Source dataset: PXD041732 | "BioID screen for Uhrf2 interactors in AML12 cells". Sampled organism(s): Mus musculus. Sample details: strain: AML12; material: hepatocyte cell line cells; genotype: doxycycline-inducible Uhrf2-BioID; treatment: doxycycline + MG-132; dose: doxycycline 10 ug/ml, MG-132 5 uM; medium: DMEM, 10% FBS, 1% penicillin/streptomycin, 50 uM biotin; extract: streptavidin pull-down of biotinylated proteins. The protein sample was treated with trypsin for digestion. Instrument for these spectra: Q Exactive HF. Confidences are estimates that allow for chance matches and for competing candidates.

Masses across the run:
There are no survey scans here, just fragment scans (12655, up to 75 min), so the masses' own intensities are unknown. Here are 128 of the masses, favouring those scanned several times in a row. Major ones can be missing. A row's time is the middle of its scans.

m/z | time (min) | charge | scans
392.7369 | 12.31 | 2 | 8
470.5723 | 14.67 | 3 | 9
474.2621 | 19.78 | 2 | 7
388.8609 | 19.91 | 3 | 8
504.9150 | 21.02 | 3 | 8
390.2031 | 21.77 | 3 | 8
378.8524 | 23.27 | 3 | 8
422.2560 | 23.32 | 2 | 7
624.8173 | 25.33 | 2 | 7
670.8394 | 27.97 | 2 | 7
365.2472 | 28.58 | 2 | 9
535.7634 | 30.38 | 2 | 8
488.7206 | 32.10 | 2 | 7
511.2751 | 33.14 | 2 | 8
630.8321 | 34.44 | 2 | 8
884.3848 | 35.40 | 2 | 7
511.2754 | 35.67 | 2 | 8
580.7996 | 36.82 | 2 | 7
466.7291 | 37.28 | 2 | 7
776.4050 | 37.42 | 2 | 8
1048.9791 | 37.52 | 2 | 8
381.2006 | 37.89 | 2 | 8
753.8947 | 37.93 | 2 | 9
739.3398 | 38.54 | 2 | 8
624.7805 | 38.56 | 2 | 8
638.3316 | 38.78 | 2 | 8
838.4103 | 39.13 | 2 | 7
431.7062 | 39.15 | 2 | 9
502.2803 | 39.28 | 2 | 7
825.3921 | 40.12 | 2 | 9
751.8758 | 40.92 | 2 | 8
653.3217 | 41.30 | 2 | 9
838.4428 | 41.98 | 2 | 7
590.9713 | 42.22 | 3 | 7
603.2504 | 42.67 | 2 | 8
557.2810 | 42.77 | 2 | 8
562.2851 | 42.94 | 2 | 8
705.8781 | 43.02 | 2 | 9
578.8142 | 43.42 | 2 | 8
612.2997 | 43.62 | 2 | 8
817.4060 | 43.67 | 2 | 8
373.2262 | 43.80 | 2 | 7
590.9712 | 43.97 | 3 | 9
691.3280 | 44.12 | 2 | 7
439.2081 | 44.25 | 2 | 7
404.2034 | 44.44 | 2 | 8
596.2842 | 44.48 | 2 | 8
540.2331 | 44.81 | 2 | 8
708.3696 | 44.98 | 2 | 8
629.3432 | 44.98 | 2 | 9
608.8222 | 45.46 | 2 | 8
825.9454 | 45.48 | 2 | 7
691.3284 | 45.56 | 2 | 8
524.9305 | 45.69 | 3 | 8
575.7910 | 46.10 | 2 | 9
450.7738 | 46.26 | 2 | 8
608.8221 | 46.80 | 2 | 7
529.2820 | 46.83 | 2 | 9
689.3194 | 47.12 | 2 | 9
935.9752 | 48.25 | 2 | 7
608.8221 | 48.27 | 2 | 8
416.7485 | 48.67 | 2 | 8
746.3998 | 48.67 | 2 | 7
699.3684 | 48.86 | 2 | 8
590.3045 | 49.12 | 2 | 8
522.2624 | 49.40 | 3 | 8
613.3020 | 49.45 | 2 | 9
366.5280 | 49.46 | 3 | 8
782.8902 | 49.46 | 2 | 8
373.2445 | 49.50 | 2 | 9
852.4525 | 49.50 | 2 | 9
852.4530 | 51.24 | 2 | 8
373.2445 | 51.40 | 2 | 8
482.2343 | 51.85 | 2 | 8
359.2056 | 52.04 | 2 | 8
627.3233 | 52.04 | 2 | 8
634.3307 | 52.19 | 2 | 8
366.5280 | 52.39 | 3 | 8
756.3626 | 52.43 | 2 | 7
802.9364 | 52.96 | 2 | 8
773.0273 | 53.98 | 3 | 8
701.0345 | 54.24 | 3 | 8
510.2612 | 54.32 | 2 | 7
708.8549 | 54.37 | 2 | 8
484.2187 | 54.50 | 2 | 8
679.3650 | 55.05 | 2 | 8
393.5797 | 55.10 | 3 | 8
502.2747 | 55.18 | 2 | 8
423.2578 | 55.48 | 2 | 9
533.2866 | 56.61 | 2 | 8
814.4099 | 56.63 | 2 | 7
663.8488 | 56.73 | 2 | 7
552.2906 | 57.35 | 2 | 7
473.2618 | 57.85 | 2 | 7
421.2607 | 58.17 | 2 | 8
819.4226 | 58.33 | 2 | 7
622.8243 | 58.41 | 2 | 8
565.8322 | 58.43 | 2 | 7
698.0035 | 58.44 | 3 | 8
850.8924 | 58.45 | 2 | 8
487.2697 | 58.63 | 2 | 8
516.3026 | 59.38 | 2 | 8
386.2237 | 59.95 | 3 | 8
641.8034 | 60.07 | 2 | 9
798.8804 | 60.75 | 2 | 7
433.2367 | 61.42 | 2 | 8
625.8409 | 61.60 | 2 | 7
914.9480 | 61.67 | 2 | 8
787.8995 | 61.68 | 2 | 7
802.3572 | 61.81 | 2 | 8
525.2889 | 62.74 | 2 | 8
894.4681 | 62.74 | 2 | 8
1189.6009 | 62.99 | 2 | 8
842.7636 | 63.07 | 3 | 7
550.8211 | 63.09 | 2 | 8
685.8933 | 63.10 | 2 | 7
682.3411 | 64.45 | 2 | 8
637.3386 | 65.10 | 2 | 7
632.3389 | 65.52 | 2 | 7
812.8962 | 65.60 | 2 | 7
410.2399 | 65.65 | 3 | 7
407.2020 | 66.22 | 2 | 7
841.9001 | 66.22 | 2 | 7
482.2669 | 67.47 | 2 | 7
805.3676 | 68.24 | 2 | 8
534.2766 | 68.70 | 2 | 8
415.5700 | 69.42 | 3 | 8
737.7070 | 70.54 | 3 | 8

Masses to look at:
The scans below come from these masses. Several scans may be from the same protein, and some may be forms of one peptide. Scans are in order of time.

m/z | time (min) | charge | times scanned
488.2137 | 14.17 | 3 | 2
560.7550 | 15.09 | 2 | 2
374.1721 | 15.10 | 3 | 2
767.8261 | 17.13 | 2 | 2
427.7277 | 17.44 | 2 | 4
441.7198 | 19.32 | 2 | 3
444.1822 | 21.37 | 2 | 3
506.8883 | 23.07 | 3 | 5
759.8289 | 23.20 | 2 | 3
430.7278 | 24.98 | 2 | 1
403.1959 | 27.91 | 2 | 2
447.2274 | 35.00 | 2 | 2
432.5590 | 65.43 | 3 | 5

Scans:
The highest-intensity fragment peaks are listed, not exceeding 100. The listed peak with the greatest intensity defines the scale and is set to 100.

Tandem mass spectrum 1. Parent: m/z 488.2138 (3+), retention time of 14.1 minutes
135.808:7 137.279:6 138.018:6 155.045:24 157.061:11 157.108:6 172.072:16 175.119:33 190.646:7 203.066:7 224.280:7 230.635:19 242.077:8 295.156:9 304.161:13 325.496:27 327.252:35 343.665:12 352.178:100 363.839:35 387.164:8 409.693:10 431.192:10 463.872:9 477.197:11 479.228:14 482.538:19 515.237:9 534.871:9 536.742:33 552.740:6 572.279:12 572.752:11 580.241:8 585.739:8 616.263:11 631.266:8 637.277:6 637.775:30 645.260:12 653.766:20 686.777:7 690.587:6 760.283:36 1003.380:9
Candidate: GNSDDRDNERER (confidence 98%)
What each peak is: 155.045 is b2-NH3, 157.108 is y1-H2O, 172.072 is b2, 175.119 is y1, 203.066 is int SD, 230.635 is y3++, 242.077 is b3-NH3, 295.156 is y4++, 304.161 is y2, 343.665 is y5-NH3++, 352.178 is y5++, 387.164 is int DDR, 409.693 is y6++, 431.192 is y10+++, 479.228 is y7-NH3++, 482.538 is parent-NH3+++, 536.742 is y8-NH3++, 572.279 is y4-NH3, 580.241 is b10++, 637.277 is y10-H2O++, 637.775 is y10-NH3++, 645.260 is b6, 760.283 is b7

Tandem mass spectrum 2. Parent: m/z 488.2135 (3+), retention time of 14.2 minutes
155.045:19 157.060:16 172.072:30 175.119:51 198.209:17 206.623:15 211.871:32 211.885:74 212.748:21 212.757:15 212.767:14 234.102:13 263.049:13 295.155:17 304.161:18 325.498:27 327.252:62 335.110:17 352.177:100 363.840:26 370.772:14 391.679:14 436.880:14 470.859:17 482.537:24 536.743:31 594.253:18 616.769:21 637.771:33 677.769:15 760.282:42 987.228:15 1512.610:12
Same precursor as scan 1 and at about the same time. The peaks in common include scan 1's b2, b7, y1, y2, y4++ and y5++.
Candidate: GNSDDRDNERER (confidence 90%)
What each peak is: 155.045 is b2-NH3, 172.072 is b2, 175.119 is y1, 295.155 is y4++, 304.161 is y2, 352.177 is y5++, 482.537 is parent-NH3+++, 536.743 is y8-NH3++, 594.253 is y9-NH3++, 637.771 is y10-NH3++, 760.282 is b7

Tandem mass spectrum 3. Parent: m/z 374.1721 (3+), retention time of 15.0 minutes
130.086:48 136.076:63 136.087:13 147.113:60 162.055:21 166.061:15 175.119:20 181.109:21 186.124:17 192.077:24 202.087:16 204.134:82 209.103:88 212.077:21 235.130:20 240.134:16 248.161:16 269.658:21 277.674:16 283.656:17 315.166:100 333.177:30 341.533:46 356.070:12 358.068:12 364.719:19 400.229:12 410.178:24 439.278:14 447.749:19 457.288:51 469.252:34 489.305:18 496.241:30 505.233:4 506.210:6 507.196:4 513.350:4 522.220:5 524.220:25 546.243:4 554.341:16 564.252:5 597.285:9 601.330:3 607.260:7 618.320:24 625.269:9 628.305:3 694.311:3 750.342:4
Candidate: AHSGGNTYEGK (confidence 99%)
What each peak is: 130.086 is y1-NH3, 136.076 is imm(Y), 147.113 is y1, 181.109 is a2, 186.124 is y2-H2O, 204.134 is y2, 209.103 is b2, 315.166 is y3-H2O, 333.177 is y3, 410.178 is b5, 496.241 is y4, 506.210 is b6-H2O, 507.196 is b6-NH3, 524.220 is b6, 597.285 is y5, 607.260 is b7-H2O, 625.269 is b7, 694.311 is y6-NH3, 750.342 is y7-H2O

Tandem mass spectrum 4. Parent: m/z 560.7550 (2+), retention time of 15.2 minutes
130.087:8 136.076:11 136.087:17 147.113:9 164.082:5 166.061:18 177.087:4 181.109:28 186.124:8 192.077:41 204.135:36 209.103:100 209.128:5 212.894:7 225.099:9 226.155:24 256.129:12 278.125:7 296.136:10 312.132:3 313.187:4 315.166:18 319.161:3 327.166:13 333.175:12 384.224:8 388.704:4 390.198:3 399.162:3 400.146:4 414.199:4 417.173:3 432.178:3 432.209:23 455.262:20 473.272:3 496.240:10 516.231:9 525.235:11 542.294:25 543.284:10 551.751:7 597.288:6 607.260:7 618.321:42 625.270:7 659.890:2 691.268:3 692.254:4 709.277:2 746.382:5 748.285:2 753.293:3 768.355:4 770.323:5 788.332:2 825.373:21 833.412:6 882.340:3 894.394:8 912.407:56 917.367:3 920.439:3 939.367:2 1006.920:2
The same neutral mass as scan 3, at another charge and at about the same time. The peaks in common include scan 3's b2, b7, y1, y2, y3, y4 and y5.
Candidate: AHSGGNTYEGK (confidence 99%)
What each peak is: 130.087 is y1-NH3, 136.076 is imm(Y), 147.113 is y1, 181.109 is a2, 186.124 is y2-H2O, 204.135 is y2, 209.103 is b2, 225.099 is int HS, 278.125 is b3-H2O, 296.136 is b3, 315.166 is y3-H2O, 333.175 is y3, 496.240 is y4, 516.231 is y10-H2O++, 525.235 is y10++, 551.751 is parent-H2O++, 597.288 is y5, 607.260 is b7-H2O, 625.270 is b7, 768.355 is y7, 770.323 is b8-H2O, 788.332 is b8, 825.373 is y8, 894.394 is y9-H2O, 912.407 is y9, 917.367 is b9
Apparently also in the isolation window: GGSSSQPSTSAR (2+), giving 618.321 is y6, 746.382 is y7, 833.412 is y8, 920.439 is y9

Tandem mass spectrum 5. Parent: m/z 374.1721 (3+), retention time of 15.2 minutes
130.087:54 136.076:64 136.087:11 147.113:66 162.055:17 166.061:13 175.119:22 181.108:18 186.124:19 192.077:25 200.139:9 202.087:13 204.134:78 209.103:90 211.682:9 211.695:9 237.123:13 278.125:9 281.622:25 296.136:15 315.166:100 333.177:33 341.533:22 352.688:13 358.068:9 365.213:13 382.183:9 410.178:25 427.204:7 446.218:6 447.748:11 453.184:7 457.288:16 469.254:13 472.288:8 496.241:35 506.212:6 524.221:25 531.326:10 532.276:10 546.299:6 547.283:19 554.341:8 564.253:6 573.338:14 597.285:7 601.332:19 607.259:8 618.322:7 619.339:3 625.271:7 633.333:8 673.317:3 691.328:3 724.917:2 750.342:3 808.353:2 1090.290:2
The same precursor as scan 3 and at about the same time. The peaks in common include scan 3's b5, b6, b7, y1, y2, y3, y4 and y5.
Candidate: AHSGGNTYEGK (confidence 99%)
What each peak is: 130.087 is y1-NH3, 136.076 is imm(Y), 147.113 is y1, 181.108 is a2, 186.124 is y2-H2O, 204.134 is y2, 209.103 is b2, 278.125 is b3-H2O, 296.136 is b3, 315.166 is y3-H2O, 333.177 is y3, 382.183 is a5, 410.178 is b5, 496.241 is y4, 506.212 is b6-H2O, 524.221 is b6, 597.285 is y5, 607.259 is b7-H2O, 625.271 is b7, 750.342 is y7-H2O, 808.353 is y8-NH3

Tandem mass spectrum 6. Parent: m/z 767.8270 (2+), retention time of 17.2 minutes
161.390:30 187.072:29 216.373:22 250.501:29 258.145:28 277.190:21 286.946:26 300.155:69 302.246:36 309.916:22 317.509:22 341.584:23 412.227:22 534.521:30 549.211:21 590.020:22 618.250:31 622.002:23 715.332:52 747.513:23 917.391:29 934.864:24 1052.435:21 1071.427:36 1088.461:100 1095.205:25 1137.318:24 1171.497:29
Candidate: DALM(+15.99)GNSDSSEHQK (confidence 90%)
What each peak is: 187.072 is b2, 258.145 is y2-NH3, 300.155 is b3, 412.227 is y3, 618.250 is b6, 715.332 is y6, 917.391 is y8, 1071.427 is y10-NH3, 1088.461 is y10, 1171.497 is y11-CH4SO

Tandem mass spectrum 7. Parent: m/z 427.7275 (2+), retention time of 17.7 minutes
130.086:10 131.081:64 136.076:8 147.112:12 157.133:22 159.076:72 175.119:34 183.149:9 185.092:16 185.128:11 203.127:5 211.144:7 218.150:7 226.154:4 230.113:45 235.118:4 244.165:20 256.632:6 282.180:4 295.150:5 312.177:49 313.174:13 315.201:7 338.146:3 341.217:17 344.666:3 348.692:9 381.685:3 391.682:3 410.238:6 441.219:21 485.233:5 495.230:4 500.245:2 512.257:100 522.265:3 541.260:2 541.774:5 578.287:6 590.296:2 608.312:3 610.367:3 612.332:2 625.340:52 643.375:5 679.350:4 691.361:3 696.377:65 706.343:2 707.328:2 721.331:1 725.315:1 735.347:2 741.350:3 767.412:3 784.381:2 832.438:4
Candidate: SAALAEHR (confidence 99%)
What each peak is: 131.081 is a2, 157.133 is int AL-CO, 159.076 is b2, 175.119 is y1, 185.128 is int AL, 230.113 is b3, 256.632 is y4++, 295.150 is y2-NH3, 312.177 is y2, 313.174 is y5++, 338.146 is int AEH, 348.692 is y6++, 441.219 is y3, 495.230 is y4-NH3, 512.257 is y4, 608.312 is y5-NH3, 625.340 is y5, 679.350 is y6-NH3, 696.377 is y6, 767.412 is y7

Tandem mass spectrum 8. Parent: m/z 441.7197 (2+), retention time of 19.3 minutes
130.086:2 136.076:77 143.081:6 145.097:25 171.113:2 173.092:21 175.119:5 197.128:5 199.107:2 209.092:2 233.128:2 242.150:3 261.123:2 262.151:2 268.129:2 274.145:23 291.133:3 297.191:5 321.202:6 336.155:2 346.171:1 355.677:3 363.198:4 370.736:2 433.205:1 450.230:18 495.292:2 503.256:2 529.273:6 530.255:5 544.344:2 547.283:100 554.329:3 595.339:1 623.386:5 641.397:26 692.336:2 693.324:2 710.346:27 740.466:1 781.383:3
Candidate: TAYPSTSR (confidence 99%)
What each peak is: 136.076 is imm(Y), 145.097 is a2, 173.092 is b2, 175.119 is y1, 233.128 is int YP-CO, 261.123 is int YP, 262.151 is y2, 274.145 is y5++, 336.155 is b3, 346.171 is y3-NH3, 355.677 is y6++, 363.198 is y3, 433.205 is b4, 450.230 is y4, 529.273 is y5-H2O, 530.255 is y5-NH3, 547.283 is y5, 692.336 is y6-H2O, 693.324 is y6-NH3, 710.346 is y6, 781.383 is y7
Apparently also in the isolation window: AAVPTPAKK (2+), giving 143.081 is b2, 242.150 is b3, 544.344 is y5, 641.397 is y6, 740.466 is y7

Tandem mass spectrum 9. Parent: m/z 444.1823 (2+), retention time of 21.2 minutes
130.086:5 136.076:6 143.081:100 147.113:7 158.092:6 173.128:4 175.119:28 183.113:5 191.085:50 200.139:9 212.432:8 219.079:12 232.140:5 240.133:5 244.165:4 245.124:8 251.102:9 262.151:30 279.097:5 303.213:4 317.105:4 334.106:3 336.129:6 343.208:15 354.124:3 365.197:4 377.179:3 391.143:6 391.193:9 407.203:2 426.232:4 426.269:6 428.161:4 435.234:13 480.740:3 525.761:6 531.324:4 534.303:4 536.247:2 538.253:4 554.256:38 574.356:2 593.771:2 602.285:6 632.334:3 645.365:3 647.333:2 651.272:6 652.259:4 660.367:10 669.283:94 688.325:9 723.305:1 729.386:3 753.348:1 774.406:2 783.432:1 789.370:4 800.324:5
Candidate: SMDYESR (confidence 99%)
What each peak is: 136.076 is imm(Y), 158.092 is y1-NH3, 175.119 is y1, 191.085 is a2, 219.079 is b2, 245.124 is y2-NH3, 251.102 is int DY-CO, 262.151 is y2, 279.097 is int DY, 334.106 is b3, 391.193 is y3, 536.247 is y4-H2O, 554.256 is y4, 651.272 is y5-H2O, 652.259 is y5-NH3, 669.283 is y5, 800.324 is y6

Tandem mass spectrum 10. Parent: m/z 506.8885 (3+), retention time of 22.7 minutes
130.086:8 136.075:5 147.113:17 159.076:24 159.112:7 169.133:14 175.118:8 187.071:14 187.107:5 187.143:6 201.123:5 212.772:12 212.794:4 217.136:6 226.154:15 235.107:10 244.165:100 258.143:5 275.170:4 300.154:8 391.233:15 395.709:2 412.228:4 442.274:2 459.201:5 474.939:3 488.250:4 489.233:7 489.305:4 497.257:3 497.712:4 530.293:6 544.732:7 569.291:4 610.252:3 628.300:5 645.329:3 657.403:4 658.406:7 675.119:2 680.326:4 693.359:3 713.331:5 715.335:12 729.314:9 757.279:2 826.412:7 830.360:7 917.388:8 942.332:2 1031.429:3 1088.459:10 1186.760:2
Compared with scan 6, this peptide measures about 16.00 Da lighter. The peaks in common include scan 6's b2, b3, y3, y6, y8 and y10.
Candidate: DALMGNSDSSEHQK (confidence 99%)
What each peak is: 130.086 is y1-NH3, 147.113 is y1, 159.076 is a2, 187.071 is b2, 258.143 is y2-NH3, 275.170 is y2, 300.154 is b3, 412.228 is y3, 459.201 is y8++, 544.732 is y10++, 610.252 is y11++, 628.300 is y5, 715.335 is y6, 830.360 is y7, 917.388 is y8, 1031.429 is y9, 1088.459 is y10

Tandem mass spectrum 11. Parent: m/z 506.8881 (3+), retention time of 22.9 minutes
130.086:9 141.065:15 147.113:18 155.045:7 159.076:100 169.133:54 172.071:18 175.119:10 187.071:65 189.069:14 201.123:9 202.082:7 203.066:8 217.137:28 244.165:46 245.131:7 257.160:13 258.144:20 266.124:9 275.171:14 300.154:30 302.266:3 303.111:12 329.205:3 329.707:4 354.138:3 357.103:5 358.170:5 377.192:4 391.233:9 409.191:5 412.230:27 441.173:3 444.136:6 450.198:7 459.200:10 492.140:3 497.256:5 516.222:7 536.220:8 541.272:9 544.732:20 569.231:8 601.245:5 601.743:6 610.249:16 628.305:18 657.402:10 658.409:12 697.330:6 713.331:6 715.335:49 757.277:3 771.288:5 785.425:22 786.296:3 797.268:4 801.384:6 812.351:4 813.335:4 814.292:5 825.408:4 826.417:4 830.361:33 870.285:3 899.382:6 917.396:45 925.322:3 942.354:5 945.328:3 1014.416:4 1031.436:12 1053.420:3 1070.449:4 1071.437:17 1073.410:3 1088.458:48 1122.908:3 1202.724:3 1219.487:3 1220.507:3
Same precursor as scan 10 and at about the same time. Shared peaks include scan 10's y6, y7, y8, y8++, y9, y10, y10++ and y11++.
Candidate: DALMGNSDSSEHQK (confidence 99%)
What each peak is: 130.086 is y1-NH3, 147.113 is y1, 159.076 is a2, 172.071 is int GN, 187.071 is b2, 189.069 is int MG, 202.082 is int NS, 203.066 is int SD, 217.137 is int LM-CO, 245.131 is int LM, 257.160 is y2-H2O, 258.144 is y2-NH3, 266.124 is int HQ, 275.171 is y2, 300.154 is b3, 303.111 is int MGN, 354.138 is int SEH, 358.170 is y6++, 412.230 is y3, 441.173 is int SSEH, 450.198 is y8-H2O++, 459.200 is y8++, 516.222 is y9++, 536.220 is y10-NH3++, 541.272 is y4, 544.732 is y10++, 601.245 is y11-H2O++, 601.743 is y11-NH3++, 610.249 is y11++, 628.305 is y5, 697.330 is y6-H2O, 715.335 is y6, 812.351 is y7-H2O, 813.335 is y7-NH3, 830.361 is y7, 899.382 is y8-H2O, 917.396 is y8, 1014.416 is y9-NH3, 1031.436 is y9, 1070.449 is y10-H2O, 1071.437 is y10-NH3, 1088.458 is y10, 1219.487 is y11

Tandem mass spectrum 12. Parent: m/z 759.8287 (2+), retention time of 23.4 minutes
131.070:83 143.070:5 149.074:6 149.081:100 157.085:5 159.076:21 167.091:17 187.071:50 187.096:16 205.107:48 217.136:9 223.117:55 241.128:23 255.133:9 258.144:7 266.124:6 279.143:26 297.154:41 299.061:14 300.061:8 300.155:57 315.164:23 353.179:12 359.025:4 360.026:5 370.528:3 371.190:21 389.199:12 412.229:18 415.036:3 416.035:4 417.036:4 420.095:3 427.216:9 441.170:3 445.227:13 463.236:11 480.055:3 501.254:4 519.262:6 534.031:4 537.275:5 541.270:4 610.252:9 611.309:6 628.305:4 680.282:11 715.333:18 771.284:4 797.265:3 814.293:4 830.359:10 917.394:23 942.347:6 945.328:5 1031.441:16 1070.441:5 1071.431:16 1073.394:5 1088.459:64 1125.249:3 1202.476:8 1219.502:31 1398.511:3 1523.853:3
The same neutral mass as scan 11, at another charge. Shared peaks include that scan's y5, y6, y7, y8, y9, y10, y11 and y11++.
Candidate: DALMGNSDSSEHQK (confidence 99%)
What each peak is: 159.076 is a2, 187.071 is b2, 258.144 is y2-NH3, 300.155 is b3, 412.229 is y3, 441.170 is int SSEH, 541.270 is y4, 610.252 is y11++, 628.305 is y5, 715.333 is y6, 830.359 is y7, 917.394 is y8, 1031.441 is y9, 1070.441 is y10-H2O, 1071.431 is y10-NH3, 1088.459 is y10, 1202.476 is y11-NH3, 1219.502 is y11

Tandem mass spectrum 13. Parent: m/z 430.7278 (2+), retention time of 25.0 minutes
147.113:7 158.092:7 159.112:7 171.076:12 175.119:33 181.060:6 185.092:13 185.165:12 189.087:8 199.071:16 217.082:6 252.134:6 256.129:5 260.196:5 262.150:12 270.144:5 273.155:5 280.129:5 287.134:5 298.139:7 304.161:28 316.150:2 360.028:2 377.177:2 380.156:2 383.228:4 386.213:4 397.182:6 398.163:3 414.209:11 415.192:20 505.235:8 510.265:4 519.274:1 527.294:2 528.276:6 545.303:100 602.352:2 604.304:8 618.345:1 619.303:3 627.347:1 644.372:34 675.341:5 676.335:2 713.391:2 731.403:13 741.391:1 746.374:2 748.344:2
Candidate: ESVIQER (confidence 99%)
What each peak is: 158.092 is y1-NH3, 175.119 is y1, 189.087 is a2, 199.071 is b2-H2O, 217.082 is b2, 273.155 is y4++, 287.134 is y2-NH3, 298.139 is b3-H2O, 304.161 is y2, 316.150 is b3, 414.209 is y3-H2O, 415.192 is y3-NH3, 527.294 is y4-H2O, 528.276 is y4-NH3, 545.303 is y4, 627.347 is y5-NH3, 644.372 is y5, 713.391 is y6-H2O, 731.403 is y6

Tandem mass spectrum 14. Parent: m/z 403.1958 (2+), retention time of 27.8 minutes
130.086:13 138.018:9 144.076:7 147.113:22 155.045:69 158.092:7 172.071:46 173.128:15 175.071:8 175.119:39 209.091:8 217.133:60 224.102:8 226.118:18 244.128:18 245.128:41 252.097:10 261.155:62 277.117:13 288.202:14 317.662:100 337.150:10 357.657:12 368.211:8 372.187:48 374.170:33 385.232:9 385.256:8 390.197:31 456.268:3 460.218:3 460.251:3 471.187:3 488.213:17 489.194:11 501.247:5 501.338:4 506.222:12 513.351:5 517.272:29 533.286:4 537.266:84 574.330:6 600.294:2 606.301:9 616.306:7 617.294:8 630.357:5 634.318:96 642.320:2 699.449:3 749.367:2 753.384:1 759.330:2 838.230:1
Candidate: GNPFENK (confidence 99%)
What each peak is: 130.086 is y1-NH3, 144.076 is a2, 147.113 is y1, 155.045 is b2-NH3, 172.071 is b2, 217.133 is int PF-CO, 244.128 is y2-NH3, 245.128 is int PF, 252.097 is b3-NH3, 261.155 is y2, 277.117 is int FE, 317.662 is y5++, 372.187 is y3-H2O, 374.170 is int PFE, 390.197 is y3, 488.213 is int NPFE, 537.266 is y4, 616.306 is y5-H2O, 617.294 is y5-NH3, 634.318 is y5

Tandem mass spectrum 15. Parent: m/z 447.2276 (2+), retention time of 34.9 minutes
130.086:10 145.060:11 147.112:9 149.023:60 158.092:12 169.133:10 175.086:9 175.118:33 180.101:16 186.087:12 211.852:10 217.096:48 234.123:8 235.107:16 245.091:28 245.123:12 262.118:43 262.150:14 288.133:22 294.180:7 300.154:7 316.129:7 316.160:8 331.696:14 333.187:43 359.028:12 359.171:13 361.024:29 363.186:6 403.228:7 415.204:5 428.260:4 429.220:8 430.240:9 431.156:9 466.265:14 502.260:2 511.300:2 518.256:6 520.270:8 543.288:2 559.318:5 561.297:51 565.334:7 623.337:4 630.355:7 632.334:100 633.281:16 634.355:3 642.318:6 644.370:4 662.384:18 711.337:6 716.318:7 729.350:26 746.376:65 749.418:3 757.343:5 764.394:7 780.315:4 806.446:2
Candidate: FNADLASR (confidence 99%)
What each peak is: 158.092 is y1-NH3, 175.118 is y1, 186.087 is int NA, 234.123 is a2, 245.091 is b2-NH3, 245.123 is y2-NH3, 262.118 is b2, 262.150 is y2, 300.154 is int ADL, 316.129 is b3-NH3, 316.160 is y3-NH3, 333.187 is y3, 428.260 is y4-H2O, 431.156 is b4-NH3, 543.288 is y5-H2O, 561.297 is y5, 632.334 is y6, 729.350 is y7-NH3, 746.376 is y7

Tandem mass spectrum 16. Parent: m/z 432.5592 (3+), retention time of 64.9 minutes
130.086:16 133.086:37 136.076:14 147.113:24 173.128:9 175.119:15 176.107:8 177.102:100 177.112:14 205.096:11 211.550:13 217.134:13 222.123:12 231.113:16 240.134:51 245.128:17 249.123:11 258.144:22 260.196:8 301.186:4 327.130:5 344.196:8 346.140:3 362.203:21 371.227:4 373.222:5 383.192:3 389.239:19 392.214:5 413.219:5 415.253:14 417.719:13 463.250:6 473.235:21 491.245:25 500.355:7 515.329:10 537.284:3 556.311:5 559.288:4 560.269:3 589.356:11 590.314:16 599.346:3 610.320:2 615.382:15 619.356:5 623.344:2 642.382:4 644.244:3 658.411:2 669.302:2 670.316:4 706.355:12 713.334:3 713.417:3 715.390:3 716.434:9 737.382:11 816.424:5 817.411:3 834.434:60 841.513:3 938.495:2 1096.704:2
Candidate: GFEKPFVESQK (confidence 99%)
What each peak is: 130.086 is y1-NH3, 147.113 is y1, 177.102 is a2, 205.096 is b2, 217.134 is int PF-CO, 245.128 is int PF, 258.144 is y2-NH3, 344.196 is y3-H2O, 362.203 is y3, 373.222 is int KPF, 417.719 is y7++, 473.235 is y4-H2O, 491.245 is y4, 537.284 is y9-H2O++, 559.288 is b5, 560.269 is int PFVES, 590.314 is y5, 706.355 is b6, 737.382 is y6, 816.424 is y7-H2O, 817.411 is y7-NH3, 834.434 is y7

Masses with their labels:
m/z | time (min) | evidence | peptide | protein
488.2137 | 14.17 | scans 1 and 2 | GNSDDRDNERER | Peg3
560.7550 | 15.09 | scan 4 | AHSGGNTYEGK | Peg3
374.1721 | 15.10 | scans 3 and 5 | AHSGGNTYEGK | Peg3
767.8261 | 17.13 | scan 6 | DALM(+15.99)GNSDSSEHQK | Peg3
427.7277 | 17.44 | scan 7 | SAALAEHR | Peg3
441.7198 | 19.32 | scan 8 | TAYPSTSR | Peg3
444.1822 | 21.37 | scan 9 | SMDYESR | Peg3
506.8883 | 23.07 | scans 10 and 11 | DALMGNSDSSEHQK | Peg3
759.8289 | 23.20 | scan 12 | DALMGNSDSSEHQK | Peg3
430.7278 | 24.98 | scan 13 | ESVIQER | Peg3 (or a close relative)
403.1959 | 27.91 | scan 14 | GNPFENK | Peg3
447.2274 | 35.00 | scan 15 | FNADLASR | Peg3
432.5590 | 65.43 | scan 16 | GFEKPFVESQK | Peg3

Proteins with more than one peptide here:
- Scans 1, 2, 3, 4, 5, 6, 7, 8, 9, 10, 11, 12, 13, 14, 15 and 16: 10 peptides of Paternally-expressed gene 3 protein (Peg3, Q3URU2). These scans cover residues 90-96, 156-163, 234-240, 253-260, 390-397, 461-472, 545-551, 584-597, 609-619 and 704-714 of its 1571 residues. 1 of the peptides could also come from a close relative.